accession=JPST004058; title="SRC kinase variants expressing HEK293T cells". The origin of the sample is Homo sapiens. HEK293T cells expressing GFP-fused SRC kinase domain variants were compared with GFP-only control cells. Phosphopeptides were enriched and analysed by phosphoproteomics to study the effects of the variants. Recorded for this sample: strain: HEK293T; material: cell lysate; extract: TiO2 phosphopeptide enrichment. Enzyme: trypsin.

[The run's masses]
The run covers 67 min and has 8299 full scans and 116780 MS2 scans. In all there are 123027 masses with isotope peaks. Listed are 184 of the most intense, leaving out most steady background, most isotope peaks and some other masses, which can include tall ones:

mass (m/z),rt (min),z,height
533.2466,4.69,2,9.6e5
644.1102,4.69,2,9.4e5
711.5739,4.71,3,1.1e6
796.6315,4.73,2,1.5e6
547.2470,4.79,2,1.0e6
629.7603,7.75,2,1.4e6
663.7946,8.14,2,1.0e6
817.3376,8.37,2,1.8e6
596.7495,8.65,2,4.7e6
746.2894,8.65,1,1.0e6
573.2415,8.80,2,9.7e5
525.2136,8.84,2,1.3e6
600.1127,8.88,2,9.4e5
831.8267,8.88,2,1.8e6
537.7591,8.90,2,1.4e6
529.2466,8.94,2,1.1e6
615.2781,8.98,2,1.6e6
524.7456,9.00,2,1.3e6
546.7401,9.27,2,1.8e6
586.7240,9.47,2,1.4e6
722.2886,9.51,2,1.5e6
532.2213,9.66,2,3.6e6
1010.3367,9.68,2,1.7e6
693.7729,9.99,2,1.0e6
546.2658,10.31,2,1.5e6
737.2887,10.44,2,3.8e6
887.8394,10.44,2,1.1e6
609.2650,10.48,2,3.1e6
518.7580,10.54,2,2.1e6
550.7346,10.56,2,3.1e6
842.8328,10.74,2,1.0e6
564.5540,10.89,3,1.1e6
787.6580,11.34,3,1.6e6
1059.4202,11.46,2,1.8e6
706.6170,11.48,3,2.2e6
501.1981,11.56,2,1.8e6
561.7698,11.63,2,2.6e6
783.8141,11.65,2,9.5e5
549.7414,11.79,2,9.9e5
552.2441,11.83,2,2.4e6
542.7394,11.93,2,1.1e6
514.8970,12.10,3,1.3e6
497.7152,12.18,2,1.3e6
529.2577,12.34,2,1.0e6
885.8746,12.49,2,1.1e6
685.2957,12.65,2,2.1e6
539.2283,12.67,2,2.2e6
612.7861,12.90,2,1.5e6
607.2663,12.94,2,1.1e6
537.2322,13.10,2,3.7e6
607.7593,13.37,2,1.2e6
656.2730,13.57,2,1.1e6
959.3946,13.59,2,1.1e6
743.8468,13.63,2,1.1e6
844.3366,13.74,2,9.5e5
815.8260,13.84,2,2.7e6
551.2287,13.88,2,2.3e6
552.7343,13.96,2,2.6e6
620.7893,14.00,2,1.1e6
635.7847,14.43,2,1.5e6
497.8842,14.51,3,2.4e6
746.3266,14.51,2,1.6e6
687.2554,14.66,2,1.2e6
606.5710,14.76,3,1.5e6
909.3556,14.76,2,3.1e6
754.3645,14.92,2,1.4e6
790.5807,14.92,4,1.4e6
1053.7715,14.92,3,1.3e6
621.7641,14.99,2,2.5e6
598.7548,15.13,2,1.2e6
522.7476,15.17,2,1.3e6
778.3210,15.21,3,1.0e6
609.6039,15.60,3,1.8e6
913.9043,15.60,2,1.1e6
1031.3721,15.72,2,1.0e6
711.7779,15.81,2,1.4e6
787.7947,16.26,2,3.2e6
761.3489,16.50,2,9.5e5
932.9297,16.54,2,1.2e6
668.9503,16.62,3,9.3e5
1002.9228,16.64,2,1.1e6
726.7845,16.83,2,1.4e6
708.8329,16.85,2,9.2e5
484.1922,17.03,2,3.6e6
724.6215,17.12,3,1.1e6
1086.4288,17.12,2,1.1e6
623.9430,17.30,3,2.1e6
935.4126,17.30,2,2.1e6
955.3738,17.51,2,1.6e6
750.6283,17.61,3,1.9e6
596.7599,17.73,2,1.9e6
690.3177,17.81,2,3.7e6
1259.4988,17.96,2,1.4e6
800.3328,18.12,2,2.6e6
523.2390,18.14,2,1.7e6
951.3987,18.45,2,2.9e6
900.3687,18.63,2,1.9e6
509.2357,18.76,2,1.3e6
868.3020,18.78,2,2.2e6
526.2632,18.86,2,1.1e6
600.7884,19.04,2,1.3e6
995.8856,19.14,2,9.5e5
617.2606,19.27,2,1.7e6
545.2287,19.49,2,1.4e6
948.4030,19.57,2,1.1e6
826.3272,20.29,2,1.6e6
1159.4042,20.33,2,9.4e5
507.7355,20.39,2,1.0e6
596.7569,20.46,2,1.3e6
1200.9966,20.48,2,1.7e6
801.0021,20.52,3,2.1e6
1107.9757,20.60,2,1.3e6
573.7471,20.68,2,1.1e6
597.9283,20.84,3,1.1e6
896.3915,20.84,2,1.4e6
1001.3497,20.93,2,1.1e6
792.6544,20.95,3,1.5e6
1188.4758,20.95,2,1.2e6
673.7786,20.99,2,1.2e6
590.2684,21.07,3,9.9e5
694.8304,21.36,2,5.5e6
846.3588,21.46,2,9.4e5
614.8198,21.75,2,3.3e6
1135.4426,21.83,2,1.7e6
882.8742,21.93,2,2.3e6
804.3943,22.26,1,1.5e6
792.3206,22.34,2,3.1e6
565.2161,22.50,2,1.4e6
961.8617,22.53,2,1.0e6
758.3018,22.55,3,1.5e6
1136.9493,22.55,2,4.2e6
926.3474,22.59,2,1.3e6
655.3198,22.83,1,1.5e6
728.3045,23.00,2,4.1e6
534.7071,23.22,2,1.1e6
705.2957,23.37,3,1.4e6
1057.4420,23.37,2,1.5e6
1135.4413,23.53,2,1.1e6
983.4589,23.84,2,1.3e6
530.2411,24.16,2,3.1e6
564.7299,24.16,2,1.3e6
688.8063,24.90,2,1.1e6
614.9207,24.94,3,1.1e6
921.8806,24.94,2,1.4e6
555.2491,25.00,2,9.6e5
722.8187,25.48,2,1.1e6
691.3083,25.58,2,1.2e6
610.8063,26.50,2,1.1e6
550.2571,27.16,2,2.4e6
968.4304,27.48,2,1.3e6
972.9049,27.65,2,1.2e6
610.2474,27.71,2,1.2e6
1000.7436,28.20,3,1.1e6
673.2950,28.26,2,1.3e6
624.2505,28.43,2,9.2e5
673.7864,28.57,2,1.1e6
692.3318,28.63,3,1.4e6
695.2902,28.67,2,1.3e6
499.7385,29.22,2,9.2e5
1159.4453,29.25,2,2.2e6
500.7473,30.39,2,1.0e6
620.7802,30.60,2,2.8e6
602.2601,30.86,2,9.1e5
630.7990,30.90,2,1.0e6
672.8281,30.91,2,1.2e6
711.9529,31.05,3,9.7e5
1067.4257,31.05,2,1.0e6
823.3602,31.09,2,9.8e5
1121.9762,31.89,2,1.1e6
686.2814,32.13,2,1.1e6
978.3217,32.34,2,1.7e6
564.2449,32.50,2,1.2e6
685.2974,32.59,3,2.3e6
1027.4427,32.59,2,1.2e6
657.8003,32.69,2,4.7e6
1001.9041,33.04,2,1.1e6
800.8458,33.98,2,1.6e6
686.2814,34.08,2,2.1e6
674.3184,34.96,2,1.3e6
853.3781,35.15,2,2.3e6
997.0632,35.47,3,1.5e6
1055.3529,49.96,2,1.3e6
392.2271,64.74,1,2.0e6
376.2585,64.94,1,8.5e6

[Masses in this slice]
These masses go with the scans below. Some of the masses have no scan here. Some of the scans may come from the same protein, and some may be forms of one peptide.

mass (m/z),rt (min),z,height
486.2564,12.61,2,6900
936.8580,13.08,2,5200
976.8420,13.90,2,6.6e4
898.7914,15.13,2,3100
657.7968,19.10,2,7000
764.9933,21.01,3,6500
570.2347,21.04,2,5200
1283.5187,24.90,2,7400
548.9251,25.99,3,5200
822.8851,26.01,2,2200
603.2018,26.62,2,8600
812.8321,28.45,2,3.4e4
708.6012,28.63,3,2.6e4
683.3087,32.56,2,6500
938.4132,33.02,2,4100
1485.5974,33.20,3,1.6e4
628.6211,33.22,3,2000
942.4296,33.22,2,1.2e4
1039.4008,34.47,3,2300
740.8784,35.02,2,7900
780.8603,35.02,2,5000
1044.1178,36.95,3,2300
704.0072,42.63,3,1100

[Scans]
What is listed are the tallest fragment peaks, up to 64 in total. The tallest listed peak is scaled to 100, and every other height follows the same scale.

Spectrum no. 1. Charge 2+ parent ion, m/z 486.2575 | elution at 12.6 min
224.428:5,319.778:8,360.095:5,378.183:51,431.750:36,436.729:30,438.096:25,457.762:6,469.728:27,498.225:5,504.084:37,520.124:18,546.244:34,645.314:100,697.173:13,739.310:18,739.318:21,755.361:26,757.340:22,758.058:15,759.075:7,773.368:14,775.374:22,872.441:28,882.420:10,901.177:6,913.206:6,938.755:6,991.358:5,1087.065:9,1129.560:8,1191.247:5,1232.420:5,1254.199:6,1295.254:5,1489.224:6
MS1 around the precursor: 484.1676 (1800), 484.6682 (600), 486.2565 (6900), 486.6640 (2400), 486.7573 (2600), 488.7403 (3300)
Candidate sequences: {"VVQVY(ph)RK": "99%"}
Source protein: Ral GTPase-activating protein subunit alpha-2 (RALGAPA2, Q2PPJ7) (or a close relative)
What each peak is: 436.729 [y6²⁺], 546.244 [y3], 645.314 [y4], 773.368 [y5], 872.441 [y6]

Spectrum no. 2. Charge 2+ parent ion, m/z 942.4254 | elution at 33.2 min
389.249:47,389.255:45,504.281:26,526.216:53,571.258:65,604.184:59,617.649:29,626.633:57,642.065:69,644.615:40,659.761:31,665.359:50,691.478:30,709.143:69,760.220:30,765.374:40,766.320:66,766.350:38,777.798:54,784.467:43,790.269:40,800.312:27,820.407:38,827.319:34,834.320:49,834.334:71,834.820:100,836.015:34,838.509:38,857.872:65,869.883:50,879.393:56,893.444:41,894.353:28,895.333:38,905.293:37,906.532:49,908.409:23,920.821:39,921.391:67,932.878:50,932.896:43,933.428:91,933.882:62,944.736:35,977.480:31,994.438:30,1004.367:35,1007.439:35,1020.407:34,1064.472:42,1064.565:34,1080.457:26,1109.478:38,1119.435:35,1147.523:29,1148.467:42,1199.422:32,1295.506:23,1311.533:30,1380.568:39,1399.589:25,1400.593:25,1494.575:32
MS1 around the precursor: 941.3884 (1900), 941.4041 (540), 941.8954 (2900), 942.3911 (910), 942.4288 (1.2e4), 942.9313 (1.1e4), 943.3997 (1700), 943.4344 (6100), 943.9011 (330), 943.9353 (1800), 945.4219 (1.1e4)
Candidate sequences: {"FKVES(ph)EQQYFEIEK": "50%", "FKVESEQQY(ph)FEIEK": "5%"}
Localization is not certain.
Source protein: Nucleoprotein TPR (TPR, P12270), if the peptide is right
What each peak is (top candidate): 504.281 [b4], 665.359 [y5], 800.312 [b6], 893.444 [precursor-H3PO4²⁺], 933.428 [precursor-H2O²⁺], 1380.568 [y10]

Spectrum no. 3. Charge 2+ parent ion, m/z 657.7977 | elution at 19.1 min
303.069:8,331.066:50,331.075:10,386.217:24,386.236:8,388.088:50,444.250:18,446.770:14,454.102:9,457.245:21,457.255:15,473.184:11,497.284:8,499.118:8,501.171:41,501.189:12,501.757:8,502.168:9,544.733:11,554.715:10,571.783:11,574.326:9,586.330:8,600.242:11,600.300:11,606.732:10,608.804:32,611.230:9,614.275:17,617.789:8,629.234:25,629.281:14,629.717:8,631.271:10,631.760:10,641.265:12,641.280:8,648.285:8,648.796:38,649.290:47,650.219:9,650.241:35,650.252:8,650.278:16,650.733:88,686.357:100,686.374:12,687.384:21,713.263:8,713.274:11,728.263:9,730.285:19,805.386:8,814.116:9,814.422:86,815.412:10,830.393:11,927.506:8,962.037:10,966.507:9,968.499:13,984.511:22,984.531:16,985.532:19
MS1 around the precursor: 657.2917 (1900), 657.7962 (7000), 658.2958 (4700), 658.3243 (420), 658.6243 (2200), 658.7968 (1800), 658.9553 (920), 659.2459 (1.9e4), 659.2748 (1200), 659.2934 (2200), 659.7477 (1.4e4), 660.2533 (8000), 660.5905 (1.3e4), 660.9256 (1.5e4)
Candidate sequences: {"SY(ph)GLQTQAGGPR": "99%"}
Source protein: Steroid receptor RNA activator 1 (SRA1, Q9HD15)
What each peak is: 303.069 [a2], 331.066 [b2], 386.217 [y4], 388.088 [b3], 457.255 [y5], 473.184 [a4], 501.171 [b4], 608.804 [precursor-H3PO4²⁺], 611.230 [b5-H2O], 614.275 [y11²⁺], 629.234 [b5], 648.796 [precursor-H2O²⁺], 649.290 [precursor-NH3²⁺], 686.357 [y7], 713.263 [b6-NH3], 730.285 [b6], 814.422 [y8], 927.506 [y9], 966.507 [y10-H2O], 984.531 [y10], 985.532 [y10 iso1]

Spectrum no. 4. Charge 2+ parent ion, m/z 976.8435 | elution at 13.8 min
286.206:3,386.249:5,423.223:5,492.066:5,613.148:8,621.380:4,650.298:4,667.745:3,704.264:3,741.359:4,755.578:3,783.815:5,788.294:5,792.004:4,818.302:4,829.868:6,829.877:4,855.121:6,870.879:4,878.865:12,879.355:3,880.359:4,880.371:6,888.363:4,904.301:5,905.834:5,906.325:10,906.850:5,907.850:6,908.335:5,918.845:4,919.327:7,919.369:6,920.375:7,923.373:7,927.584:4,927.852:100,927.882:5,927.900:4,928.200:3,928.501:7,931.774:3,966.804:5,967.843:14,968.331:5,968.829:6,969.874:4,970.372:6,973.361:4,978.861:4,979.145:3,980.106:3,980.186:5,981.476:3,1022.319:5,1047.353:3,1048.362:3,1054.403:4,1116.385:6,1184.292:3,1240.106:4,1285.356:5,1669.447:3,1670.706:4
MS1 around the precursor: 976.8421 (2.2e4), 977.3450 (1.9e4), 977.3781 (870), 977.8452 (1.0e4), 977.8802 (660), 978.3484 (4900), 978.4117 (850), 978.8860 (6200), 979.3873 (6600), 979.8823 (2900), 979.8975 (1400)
Candidate sequences: {"RKPS(ph)TS(ph)DDSDS(ph)NFEK": "25%", "RKPST(ph)S(ph)DDSDS(ph)NFEK": "10%", "RKPS(ph)TS(ph)DDS(ph)DSNFEK": "5%"}
Localization is not certain.
Source protein: DNA topoisomerase 2-alpha (TOP2A, P11388), if the peptide is right
What each peak is (top candidate): 423.223 [y3], 650.298 [b5], 704.264 [y5], 906.325 [y7], 923.373 [y8-H3PO4], 927.852 [precursor-H3PO4²⁺], 968.331 [precursor-NH3²⁺], 968.829 [precursor-NH3²⁺ iso1], 1047.353 [b8], 1048.362 [b8 iso1], 1285.356 [y10-H2O]

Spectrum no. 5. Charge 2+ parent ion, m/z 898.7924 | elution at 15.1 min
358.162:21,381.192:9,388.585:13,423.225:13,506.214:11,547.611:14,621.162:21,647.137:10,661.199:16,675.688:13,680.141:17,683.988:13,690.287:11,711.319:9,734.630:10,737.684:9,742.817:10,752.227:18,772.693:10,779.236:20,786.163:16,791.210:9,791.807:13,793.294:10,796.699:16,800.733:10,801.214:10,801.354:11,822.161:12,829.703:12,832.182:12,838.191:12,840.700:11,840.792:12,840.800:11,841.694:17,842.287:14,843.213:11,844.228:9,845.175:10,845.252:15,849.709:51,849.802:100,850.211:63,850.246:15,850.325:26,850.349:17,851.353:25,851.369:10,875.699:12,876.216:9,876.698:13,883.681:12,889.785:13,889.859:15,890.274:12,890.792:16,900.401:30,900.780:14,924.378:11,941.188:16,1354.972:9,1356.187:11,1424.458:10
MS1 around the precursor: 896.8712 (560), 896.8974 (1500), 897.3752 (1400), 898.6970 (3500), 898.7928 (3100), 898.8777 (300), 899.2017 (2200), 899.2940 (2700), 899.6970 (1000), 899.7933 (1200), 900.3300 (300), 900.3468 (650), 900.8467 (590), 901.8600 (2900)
Candidate sequences: no peptide assigned

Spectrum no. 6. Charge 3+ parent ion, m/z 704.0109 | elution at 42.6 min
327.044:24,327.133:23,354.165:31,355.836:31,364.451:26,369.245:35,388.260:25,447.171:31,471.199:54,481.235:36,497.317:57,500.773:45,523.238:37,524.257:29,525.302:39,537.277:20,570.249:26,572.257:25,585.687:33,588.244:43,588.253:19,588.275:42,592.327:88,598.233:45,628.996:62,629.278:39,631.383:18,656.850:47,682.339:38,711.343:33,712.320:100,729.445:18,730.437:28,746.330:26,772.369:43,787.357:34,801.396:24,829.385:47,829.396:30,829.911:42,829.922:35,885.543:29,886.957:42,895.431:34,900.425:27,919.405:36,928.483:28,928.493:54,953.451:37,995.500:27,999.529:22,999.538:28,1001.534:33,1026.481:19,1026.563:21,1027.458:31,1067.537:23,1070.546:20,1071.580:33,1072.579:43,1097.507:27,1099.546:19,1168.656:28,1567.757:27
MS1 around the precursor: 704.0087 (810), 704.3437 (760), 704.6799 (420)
Candidate sequences: {"GAILSEEELAAMS(ph)PTAAAVAK": "70%", "GAILSEEELAAMSPT(ph)AAAVAK": "20%"}
Localization is not certain.
Source protein: Nucleoprotein TPR (TPR, P12270)
What each peak is (top candidate): 388.260 [y4], 592.327 [y13-H3PO4²⁺], 631.383 [y7], 656.850 [y14-H3PO4²⁺], 682.339 [b7-H2O], 829.396 [b8], 895.431 [y9], 928.493 [y10-H3PO4], 995.500 [b10-H2O], 999.529 [y11-H3PO4], 1026.481 [y10], 1070.546 [y12-H3PO4], 1097.507 [y11]

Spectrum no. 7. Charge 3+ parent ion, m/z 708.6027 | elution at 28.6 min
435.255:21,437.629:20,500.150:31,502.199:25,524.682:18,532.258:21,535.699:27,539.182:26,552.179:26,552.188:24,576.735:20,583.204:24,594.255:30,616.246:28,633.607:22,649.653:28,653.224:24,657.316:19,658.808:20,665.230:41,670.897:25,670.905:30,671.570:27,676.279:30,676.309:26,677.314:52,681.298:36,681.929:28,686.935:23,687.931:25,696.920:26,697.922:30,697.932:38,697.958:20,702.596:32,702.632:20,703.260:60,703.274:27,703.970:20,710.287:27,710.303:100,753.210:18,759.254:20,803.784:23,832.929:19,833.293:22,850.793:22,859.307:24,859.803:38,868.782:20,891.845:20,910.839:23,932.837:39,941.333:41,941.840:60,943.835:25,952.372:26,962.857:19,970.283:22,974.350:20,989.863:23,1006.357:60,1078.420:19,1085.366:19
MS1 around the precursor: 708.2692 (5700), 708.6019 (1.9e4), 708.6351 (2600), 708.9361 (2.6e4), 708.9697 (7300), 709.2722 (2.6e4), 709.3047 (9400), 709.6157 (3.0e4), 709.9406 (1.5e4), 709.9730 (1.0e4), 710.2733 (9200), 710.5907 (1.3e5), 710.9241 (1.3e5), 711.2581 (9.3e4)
Candidate sequences: not identified

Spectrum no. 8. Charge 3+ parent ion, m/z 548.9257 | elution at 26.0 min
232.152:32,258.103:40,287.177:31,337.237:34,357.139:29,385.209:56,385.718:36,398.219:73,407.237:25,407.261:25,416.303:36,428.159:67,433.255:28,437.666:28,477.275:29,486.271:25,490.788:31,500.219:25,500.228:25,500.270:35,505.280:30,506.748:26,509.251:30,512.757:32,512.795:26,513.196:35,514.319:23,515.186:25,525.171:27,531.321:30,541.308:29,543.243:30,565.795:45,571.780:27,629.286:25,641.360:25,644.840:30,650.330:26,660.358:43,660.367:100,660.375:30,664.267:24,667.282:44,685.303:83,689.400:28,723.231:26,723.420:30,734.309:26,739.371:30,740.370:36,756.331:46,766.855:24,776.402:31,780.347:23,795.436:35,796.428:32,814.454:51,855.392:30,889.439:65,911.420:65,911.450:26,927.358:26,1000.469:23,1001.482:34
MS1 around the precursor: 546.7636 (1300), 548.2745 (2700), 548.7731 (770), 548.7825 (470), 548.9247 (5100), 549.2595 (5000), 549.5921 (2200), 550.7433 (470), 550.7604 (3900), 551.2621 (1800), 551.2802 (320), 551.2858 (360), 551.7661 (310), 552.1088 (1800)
Candidate sequences: {"LY(ph)ASLGANDEDIRK": "99%"}
Source protein: Armadillo repeat-containing protein 8 (ARMC8, Q8IUR7)
What each peak is: 416.303 [y3], 428.159 [b3], 509.251 [y9²⁺], 515.186 [b4], 531.321 [y4], 543.243 [precursor-NH3³⁺], 565.795 [y10²⁺], 644.840 [y12²⁺], 660.367 [y5], 667.282 [b6-H2O], 685.303 [b6], 756.331 [b7], 889.439 [y7], 1000.469 [y9-NH3]

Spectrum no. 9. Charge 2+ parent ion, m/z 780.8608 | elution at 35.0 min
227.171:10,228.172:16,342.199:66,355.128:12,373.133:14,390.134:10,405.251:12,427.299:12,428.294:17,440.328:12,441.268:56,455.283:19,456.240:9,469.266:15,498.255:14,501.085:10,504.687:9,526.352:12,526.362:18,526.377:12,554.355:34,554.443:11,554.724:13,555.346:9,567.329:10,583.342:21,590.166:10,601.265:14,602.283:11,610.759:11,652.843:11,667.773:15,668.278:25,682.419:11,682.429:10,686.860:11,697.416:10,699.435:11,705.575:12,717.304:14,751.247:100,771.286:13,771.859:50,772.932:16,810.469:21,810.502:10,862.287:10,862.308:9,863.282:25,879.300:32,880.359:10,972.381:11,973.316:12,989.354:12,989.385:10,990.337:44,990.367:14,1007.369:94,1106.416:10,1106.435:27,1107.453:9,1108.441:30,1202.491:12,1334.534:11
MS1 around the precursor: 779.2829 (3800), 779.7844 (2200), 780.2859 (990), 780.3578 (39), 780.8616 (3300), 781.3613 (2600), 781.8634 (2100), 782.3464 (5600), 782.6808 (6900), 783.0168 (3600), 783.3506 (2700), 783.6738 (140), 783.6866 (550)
Candidate sequences: {"LLDLVQQSC(cam)NY(ph)K": "99%"}
Source protein: NHP2-like protein 1 (SNU13, P55769)
What each peak is: 342.199 [b3], 441.268 [internal LDLV], 455.283 [b4], 456.240 [internal DLVQ], 554.355 [b5], 601.265 [y9-H2O²⁺], 667.773 [y10²⁺], 682.419 [b6], 751.247 [y5], 771.859 [precursor-H2O²⁺], 810.469 [b7], 862.287 [y6-NH3], 879.300 [y6], 989.354 [y7-H2O], 990.337 [y7-NH3], 1007.369 [y7], 1106.435 [y8], 1202.491 [y9-NH3], 1334.534 [y10]

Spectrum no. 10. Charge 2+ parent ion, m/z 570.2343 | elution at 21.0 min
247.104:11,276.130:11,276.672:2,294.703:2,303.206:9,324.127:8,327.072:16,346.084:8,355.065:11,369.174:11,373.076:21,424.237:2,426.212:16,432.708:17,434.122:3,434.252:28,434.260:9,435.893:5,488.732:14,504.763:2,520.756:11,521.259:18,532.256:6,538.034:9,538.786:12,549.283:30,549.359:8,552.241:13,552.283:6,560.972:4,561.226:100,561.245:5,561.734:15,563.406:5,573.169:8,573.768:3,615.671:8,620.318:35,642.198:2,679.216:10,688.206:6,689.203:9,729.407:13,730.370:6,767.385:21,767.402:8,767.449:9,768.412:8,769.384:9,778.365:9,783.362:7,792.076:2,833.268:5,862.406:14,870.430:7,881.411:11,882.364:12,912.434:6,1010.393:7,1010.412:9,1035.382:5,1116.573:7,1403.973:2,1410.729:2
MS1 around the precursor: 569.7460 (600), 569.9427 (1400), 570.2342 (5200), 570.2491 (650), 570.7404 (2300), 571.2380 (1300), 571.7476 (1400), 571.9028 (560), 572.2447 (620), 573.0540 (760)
Candidate sequences: {"EY(ph)FADMKR": "99%"}
Source protein: DNA topoisomerase 2-alpha (TOP2A, P11388)
What each peak is: 355.065 [b2-H2O], 373.076 [b2], 434.252 [y3], 532.256 [y4-NH3], 549.283 [y4], 561.226 [precursor-H2O²⁺], 573.169 [b4-H2O], 620.318 [y5], 688.206 [b5-H2O], 767.385 [y6], 1010.412 [y7]

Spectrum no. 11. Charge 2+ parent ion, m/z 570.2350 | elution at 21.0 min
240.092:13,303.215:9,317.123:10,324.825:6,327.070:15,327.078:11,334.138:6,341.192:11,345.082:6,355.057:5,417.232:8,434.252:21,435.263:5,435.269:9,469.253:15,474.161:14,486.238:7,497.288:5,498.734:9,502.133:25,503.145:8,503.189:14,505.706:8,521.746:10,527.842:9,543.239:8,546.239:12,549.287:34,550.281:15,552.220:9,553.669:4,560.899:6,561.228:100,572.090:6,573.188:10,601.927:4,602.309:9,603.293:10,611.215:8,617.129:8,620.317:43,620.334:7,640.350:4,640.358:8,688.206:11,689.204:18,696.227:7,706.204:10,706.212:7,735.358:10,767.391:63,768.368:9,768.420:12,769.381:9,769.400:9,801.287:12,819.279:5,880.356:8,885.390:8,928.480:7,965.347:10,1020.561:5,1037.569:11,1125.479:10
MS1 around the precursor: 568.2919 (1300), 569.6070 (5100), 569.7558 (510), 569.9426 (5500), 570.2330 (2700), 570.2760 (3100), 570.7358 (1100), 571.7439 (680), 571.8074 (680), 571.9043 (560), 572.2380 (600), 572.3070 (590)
Same precursor as scan 10 and at about the same time. The peaks in common include scan 10's y3, y4, y5 and y6.
Candidate sequences: {"EY(ph)FADMKR": "99%"}
Source protein: DNA topoisomerase 2-alpha (TOP2A, P11388)
What each peak is: 303.215 [y2], 334.138 [internal FAD], 345.082 [a2], 417.232 [y3-NH3], 434.252 [y3], 502.133 [b3-H2O], 505.706 [y7²⁺], 549.287 [y4], 561.228 [precursor-H2O²⁺], 602.309 [y5-H2O], 603.293 [y5-NH3], 620.317 [y5], 688.206 [b5-H2O], 706.212 [b5], 767.391 [y6], 965.347 [b7]

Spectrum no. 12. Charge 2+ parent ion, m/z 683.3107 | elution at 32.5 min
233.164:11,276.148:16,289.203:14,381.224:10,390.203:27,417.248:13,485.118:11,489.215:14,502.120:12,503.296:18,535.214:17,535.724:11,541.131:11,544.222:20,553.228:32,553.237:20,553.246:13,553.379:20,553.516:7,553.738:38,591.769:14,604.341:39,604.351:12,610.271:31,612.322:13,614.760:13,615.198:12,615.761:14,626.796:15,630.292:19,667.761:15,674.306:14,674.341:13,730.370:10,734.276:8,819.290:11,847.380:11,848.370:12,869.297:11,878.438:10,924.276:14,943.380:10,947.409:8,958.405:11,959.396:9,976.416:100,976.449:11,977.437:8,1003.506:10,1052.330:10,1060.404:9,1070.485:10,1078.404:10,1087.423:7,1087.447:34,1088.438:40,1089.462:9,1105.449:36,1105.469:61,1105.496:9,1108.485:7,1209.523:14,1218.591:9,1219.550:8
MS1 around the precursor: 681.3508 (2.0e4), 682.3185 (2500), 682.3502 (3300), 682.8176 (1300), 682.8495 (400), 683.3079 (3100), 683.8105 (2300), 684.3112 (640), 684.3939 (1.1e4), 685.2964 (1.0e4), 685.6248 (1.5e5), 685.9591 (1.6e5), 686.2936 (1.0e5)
Candidate sequences: {"FLEEY(ph)TSQLR": "99%"}
Source protein: WASH complex subunit 4 (WASHC4, Q2M389)
What each peak is: 233.164 [a2], 390.203 [b3], 502.120 [internal EEY(ph)], 503.296 [y4], 544.222 [y8-H2O²⁺], 553.228 [y8²⁺], 604.341 [y5], 674.306 [precursor-H2O²⁺], 847.380 [y6], 958.405 [y7-H2O], 959.396 [y7-NH3], 976.416 [y7], 1060.404 [b8-H2O], 1078.404 [b8], 1087.447 [y8-H2O], 1088.438 [y8-NH3], 1105.449 [y8]

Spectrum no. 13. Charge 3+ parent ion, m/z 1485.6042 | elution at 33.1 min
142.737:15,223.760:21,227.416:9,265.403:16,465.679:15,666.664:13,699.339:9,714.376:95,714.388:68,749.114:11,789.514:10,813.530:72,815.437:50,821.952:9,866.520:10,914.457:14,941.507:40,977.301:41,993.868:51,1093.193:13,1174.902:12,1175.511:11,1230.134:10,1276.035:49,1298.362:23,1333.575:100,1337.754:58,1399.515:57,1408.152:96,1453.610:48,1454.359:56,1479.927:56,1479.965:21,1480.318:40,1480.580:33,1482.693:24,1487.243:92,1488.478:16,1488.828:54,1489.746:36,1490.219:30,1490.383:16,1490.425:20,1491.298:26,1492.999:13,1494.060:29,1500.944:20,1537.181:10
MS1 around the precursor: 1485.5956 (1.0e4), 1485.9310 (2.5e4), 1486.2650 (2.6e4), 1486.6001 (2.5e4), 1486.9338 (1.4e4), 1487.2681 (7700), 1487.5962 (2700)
Candidate sequences: {"EADEEGGENGPADQGFQPQEEEEREDSDT(ph)EEQVPEALER": "40%", "EADEEGGENGPADQGFQPQEEEEREDS(ph)DTEEQVPEALER": "20%"}
Localization is not certain.
Source protein: Midasin (MDN1, Q9NU22), if the peptide is right
What each peak is (top candidate): 699.339 [y12-H3PO4²⁺], 714.376 [y6], 941.507 [y8], 1399.515 [b14], 1479.927 [precursor-NH3³⁺], 1480.580 [b27²⁺]

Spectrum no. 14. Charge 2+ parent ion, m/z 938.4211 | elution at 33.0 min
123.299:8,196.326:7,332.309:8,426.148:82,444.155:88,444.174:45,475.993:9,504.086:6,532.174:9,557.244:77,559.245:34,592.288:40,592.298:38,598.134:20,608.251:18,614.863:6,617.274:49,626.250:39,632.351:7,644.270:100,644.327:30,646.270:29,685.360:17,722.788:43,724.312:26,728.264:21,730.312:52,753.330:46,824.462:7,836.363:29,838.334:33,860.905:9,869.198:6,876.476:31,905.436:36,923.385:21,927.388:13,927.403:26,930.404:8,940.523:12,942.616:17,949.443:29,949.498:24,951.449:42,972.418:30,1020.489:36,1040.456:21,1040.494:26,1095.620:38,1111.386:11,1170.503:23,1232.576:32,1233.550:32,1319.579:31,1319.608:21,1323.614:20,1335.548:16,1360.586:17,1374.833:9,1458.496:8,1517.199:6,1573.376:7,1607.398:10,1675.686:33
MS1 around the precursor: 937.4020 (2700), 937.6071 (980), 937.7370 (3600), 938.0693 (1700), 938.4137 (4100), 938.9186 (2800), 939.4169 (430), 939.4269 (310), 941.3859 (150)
Candidate sequences: {"VTY(ph)LSPDAIEDTESQK": "99%"}
Source protein: Secretion-regulating guanine nucleotide exchange factor (SERGEF, Q9UGK8)
What each peak is: 426.148 [b3-H2O], 444.155 [b3], 557.244 [b4], 559.245 [y10-H2O²⁺], 592.298 [y5], 626.250 [b5-H2O], 644.270 [b5], 836.363 [y7], 838.334 [b7-H2O], 927.388 [b8], 949.443 [y8], 1020.489 [y9], 1040.456 [b9], 1232.576 [y11], 1319.608 [y12], 1675.686 [y14]

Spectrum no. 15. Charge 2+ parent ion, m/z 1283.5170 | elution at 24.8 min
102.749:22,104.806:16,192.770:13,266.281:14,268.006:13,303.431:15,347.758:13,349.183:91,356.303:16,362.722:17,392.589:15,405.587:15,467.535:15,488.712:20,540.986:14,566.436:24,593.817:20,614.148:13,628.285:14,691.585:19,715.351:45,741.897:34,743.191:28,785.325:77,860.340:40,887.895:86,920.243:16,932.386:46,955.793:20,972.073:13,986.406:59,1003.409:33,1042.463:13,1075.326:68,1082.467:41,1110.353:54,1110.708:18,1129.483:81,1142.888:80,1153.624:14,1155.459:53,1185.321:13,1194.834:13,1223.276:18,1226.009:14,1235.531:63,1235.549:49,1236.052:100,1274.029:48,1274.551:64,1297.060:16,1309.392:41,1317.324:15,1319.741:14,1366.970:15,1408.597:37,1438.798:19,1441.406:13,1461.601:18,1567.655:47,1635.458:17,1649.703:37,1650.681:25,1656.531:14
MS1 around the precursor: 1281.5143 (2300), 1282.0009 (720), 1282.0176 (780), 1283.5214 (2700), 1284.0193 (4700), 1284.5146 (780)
Candidate sequences: {"AADSQNSGEGNTGAAESSFSQEVS(ph)R": "55%"}
Source protein: Nucleoprotein TPR (TPR, P12270), if the peptide is right
What each peak is: 785.325 [y6], 860.340 [b9], 932.386 [y7], 1649.703 [y15]

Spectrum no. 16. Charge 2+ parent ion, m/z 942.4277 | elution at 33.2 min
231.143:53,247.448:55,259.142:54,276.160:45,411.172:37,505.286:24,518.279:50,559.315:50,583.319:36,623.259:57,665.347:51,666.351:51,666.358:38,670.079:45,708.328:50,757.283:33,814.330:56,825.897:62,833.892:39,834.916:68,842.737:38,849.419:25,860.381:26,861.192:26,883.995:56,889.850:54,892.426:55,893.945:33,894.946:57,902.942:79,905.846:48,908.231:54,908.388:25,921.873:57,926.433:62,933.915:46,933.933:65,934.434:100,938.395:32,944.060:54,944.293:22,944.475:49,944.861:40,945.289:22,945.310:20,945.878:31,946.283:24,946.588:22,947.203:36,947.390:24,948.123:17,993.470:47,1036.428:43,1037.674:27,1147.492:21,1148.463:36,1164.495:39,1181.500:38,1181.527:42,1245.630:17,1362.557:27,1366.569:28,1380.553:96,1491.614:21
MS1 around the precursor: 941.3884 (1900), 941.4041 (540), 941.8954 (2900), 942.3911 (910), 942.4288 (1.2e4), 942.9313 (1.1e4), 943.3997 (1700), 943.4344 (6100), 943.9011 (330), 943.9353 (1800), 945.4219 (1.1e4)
Candidate sequences: {"FKVESEQQY(ph)FEIEK": "99%"}
Source protein: Nucleoprotein TPR (TPR, P12270)
What each peak is: 259.142 [b2-NH3], 276.160 [y2], 518.279 [y4], 665.347 [y5], 860.381 [b13-H2O²⁺], 908.388 [y6], 933.915 [precursor-NH3²⁺], 1036.428 [y7], 1147.492 [y8-NH3], 1164.495 [y8], 1362.557 [y10-H2O], 1366.569 [b10], 1380.553 [y10], 1491.614 [y11-H2O]

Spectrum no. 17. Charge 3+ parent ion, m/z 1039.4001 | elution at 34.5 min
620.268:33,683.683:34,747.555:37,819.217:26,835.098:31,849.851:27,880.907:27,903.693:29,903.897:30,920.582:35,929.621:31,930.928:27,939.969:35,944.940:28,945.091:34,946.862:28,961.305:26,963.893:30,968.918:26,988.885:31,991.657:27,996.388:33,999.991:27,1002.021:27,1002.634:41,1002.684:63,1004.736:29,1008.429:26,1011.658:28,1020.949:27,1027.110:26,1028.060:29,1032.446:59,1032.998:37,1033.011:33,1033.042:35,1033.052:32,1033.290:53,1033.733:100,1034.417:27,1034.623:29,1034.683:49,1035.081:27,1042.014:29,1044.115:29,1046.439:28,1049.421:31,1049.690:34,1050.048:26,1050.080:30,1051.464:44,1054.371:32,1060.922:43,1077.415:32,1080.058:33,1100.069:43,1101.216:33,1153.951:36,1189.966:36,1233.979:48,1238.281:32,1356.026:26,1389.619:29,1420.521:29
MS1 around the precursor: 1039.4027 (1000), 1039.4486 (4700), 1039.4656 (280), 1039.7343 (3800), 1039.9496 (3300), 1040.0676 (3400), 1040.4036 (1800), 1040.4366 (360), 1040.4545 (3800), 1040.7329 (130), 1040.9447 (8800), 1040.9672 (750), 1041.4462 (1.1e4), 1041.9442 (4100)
Candidate sequences: {"EFMEDSAGEGATEFHDY(ph)EGGGIGEGEGMK": "60%"}
Source protein: Midasin (MDN1, Q9NU22), if the peptide is right
What each peak is: 996.388 [y28³⁺], 1033.733 [precursor-NH3³⁺], 1054.371 [b18-H2O²⁺], 1060.922 [y20²⁺], 1153.951 [y22²⁺], 1233.979 [b23²⁺], 1420.521 [y27²⁺]

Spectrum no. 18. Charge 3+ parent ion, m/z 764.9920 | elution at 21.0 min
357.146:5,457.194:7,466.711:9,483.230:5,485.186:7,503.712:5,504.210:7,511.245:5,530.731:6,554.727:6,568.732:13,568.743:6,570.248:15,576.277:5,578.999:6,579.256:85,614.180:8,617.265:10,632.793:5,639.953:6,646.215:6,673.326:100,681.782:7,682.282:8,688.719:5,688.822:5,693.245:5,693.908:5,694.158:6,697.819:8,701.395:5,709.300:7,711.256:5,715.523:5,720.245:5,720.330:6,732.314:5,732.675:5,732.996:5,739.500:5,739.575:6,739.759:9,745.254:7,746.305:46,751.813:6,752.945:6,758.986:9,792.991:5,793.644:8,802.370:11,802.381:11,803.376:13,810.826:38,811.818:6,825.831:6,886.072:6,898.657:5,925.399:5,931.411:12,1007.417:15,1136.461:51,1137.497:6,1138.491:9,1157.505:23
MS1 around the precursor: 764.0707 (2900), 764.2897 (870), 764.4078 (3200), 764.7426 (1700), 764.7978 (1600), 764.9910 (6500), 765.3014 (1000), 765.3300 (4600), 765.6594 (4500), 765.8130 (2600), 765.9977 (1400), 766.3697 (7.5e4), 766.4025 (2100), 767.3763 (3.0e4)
Candidate sequences: {"S(ph)QRPSLEEEPEEEPGEGGTR": "55%", "SQRPS(ph)LEEEPEEEPGEGGTR": "35%"}
Localization is not certain.
Source protein: Protein phosphatase 1 regulatory subunit 3E (PPP1R3E, Q9H7J1)
What each peak is (top candidate): 485.186 [internal EEEP], 504.210 [b8²⁺], 530.731 [y10²⁺], 568.732 [b9²⁺], 570.248 [y11-H2O²⁺], 576.277 [y6], 579.256 [y11²⁺], 617.265 [b10²⁺], 632.793 [b11-H3PO4²⁺], 673.326 [y7], 681.782 [b11²⁺], 682.282 [b11²⁺ iso1], 732.314 [b6-NH3], 746.305 [b12²⁺], 758.986 [precursor-H2O³⁺], 802.370 [y8], 810.826 [b13²⁺], 931.411 [y9], 1007.417 [b8], 1136.461 [b9], 1157.505 [y11]

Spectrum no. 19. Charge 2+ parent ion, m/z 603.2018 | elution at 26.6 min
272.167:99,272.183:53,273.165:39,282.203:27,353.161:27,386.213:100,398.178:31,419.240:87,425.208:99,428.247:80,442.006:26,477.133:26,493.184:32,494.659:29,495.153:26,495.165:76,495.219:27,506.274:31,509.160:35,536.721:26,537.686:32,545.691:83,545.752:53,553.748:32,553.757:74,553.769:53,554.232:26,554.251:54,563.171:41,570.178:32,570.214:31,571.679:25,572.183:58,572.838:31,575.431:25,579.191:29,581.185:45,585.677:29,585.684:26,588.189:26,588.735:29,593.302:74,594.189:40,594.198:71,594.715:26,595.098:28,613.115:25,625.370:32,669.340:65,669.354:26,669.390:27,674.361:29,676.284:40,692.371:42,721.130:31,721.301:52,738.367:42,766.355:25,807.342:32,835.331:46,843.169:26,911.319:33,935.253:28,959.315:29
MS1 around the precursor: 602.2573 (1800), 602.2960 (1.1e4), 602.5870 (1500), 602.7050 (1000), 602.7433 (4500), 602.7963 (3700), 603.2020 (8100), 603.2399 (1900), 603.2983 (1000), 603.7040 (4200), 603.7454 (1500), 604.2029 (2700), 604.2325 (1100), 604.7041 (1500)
Candidate sequences: no confident match

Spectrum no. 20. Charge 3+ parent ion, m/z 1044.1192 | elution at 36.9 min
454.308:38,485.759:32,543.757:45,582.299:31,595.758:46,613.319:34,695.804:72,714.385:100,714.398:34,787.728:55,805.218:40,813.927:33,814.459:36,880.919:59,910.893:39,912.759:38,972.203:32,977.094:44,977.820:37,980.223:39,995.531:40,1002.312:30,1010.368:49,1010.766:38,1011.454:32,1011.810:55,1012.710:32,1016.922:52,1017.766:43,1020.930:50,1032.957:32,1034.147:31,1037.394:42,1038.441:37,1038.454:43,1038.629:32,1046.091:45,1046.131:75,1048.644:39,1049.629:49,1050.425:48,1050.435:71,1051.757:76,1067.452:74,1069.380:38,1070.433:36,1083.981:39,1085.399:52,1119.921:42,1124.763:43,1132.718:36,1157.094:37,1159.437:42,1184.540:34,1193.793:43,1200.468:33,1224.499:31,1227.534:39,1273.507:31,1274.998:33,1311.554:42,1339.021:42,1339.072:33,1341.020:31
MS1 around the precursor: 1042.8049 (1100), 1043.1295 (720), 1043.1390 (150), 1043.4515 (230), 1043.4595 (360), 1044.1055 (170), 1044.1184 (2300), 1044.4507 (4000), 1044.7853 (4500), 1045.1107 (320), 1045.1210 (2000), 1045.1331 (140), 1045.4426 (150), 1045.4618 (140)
Candidate sequences: {"TREEEEDSTIEASDQVS(ph)DDTVEMPLPK": "45%", "TREEEEDSTIEASDQVSDDT(ph)VEMPLPK": "25%", "TREEEEDS(ph)TIEASDQVSDDTVEMPLPK": "5%"}
Localization is not certain.
Source protein: Nucleoprotein TPR (TPR, P12270), if the peptide is right
What each peak is (top candidate): 454.308 [y4], 595.758 [b10²⁺], 695.804 [b12²⁺], 714.385 [y6], 1011.454 [precursor-H3PO4³⁺], 1038.441 [precursor-NH3³⁺], 1159.437 [b20²⁺], 1200.468 [b21-NH3²⁺], 1224.499 [b22-H3PO4²⁺], 1273.507 [b22²⁺], 1311.554 [y11], 1339.021 [b23²⁺]

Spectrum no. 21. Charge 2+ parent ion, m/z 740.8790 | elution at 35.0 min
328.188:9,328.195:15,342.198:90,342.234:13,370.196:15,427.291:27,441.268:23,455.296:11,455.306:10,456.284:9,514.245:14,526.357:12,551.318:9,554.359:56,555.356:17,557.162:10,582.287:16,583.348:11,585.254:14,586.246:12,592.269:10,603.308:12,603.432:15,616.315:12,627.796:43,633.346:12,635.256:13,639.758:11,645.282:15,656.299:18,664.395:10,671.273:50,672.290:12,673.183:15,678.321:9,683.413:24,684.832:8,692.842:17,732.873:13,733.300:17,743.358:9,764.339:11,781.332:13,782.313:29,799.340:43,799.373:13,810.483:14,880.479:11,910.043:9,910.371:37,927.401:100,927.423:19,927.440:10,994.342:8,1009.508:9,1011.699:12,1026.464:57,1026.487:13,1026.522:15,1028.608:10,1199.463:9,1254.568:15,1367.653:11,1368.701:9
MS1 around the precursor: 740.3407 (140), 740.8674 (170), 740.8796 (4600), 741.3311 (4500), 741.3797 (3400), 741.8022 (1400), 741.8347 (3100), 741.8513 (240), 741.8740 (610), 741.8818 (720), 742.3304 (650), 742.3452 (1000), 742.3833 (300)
Against scan 9, this peptide measures about 79.96 Da lighter. Recurring here: scan 9's b3, b5 and b7. Shifted by that mass: scan 9's y5 to 671.273, y6 to 799.340, y7 to 927.401, y8 to 1026.464, y10 to 1254.568.
Candidate sequences: {"LLDLVQQSC(cam)NYK": "99%"}
Source protein: NHP2-like protein 1 (SNU13, P55769)
What each peak is: 328.188 [internal DLV], 342.198 [b3], 441.268 [internal LDLV], 526.357 [a5], 554.359 [b5], 627.796 [y10²⁺], 664.395 [b6-H2O], 671.273 [y5], 781.332 [y6-H2O], 782.313 [y6-NH3], 799.340 [y6], 810.483 [b7], 880.479 [b8-NH3], 910.371 [y7-NH3], 927.401 [y7], 1026.464 [y8], 1254.568 [y10], 1367.653 [y11]

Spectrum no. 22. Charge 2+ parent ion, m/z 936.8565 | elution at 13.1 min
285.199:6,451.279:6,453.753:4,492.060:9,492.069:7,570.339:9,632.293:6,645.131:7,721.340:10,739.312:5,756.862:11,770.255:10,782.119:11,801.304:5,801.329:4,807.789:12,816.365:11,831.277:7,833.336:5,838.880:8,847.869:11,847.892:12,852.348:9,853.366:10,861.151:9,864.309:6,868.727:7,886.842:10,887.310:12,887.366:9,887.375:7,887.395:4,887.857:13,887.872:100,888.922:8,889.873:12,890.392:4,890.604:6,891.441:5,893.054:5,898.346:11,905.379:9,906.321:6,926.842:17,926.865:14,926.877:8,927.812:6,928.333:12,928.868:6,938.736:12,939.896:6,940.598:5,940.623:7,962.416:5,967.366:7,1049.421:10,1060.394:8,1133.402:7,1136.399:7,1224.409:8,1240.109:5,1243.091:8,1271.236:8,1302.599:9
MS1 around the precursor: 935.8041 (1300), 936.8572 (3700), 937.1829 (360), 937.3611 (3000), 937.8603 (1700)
Candidate sequences: {"RKPS(ph)TSDDS(ph)DSNFEK": "30%", "RKPSTS(ph)DDS(ph)DSNFEK": "25%", "RKPS(ph)TSDDSDS(ph)NFEK": "10%", "RKPSTS(ph)DDSDS(ph)NFEK": "10%"}
Localization is not certain.
Source protein: DNA topoisomerase 2-alpha (TOP2A, P11388), if the peptide is right
What each peak is (top candidate): 285.199 [b2], 451.279 [b4-H3PO4], 632.293 [b5-H2O], 739.312 [y6], 852.348 [b7], 887.872 [precursor-H3PO4²⁺], 906.321 [y7], 928.333 [precursor-NH3²⁺], 967.366 [b8]

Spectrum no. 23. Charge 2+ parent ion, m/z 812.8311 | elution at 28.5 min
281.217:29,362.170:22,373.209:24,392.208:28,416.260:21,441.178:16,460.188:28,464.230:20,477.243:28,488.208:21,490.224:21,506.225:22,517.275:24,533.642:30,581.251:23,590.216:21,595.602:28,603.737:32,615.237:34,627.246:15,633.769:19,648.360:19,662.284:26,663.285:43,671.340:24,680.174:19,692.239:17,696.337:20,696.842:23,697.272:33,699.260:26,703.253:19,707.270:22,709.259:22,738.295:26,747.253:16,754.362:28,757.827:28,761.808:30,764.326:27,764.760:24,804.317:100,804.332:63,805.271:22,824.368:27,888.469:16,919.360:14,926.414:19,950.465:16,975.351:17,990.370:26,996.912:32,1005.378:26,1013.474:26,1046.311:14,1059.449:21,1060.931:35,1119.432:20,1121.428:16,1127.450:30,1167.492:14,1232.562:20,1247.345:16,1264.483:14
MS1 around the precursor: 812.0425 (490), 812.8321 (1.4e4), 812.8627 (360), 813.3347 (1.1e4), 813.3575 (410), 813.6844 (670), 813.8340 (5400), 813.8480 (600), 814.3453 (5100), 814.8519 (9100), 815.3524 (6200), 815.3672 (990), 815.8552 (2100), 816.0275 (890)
Candidate sequences: {"DVFGSNSNPY(ph)MGTR": "98%"}
Source protein: Midasin (MDN1, Q9NU22)
What each peak is: 362.170 [b3], 464.230 [y4], 488.208 [b5-H2O], 506.225 [b5], 603.737 [y10²⁺], 697.272 [y12-NH3²⁺], 707.270 [y5], 804.317 [y6], 1005.378 [y8], 1119.432 [y9]

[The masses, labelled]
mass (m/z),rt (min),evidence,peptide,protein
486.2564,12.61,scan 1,VVQVY(ph)RK,RALGAPA2 (or a close relative)
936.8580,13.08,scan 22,RKPS(ph)TSDDS(ph)DSNFEK (only a guess),"TOP2A, if the peptide is right"
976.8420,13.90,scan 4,RKPS(ph)TS(ph)DDSDS(ph)NFEK (only a guess),"TOP2A, if the peptide is right"
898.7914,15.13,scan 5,unknown,-
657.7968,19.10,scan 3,SY(ph)GLQTQAGGPR,SRA1
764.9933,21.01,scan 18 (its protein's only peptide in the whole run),S(ph)QRPSLEEEPEEEPGEGGTR (site uncertain),PPP1R3E (rests on one peptide)
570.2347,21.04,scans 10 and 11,EY(ph)FADMKR,TOP2A
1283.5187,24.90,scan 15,AADSQNSGEGNTGAAESSFSQEVS(ph)R (uncertain),"TPR, if the peptide is right"
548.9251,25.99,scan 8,LY(ph)ASLGANDEDIRK,ARMC8
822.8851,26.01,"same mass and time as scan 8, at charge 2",LY(ph)ASLGANDEDIRK,ARMC8
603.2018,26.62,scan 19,unknown,-
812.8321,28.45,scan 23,DVFGSNSNPY(ph)MGTR,MDN1
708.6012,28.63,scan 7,unknown,-
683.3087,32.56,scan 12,FLEEY(ph)TSQLR,WASHC4
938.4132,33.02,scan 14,VTY(ph)LSPDAIEDTESQK,SERGEF
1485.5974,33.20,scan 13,EADEEGGENGPADQGFQPQEEEEREDSDT(ph)EEQVPEALER (only a guess),"MDN1, if the peptide is right"
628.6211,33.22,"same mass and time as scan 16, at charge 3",FKVESEQQY(ph)FEIEK,TPR
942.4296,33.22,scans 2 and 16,FKVESEQQY(ph)FEIEK,TPR
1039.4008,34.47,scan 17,EFMEDSAGEGATEFHDY(ph)EGGGIGEGEGMK (uncertain),"MDN1, if the peptide is right"
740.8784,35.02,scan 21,LLDLVQQSC(cam)NYK,SNU13
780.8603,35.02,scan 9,LLDLVQQSC(cam)NY(ph)K,SNU13
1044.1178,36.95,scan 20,TREEEEDSTIEASDQVS(ph)DDTVEMPLPK (only a guess),"TPR, if the peptide is right"
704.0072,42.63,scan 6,GAILSEEELAAMS(ph)PTAAAVAK (site uncertain),TPR

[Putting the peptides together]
- Scans 6 and 16: 2 peptides of Nucleoprotein TPR (TPR, P12270). These scans cover residues 46-59 and 367-387 of its 2363 residues. Scans 2, 15 and 20 may belong here too.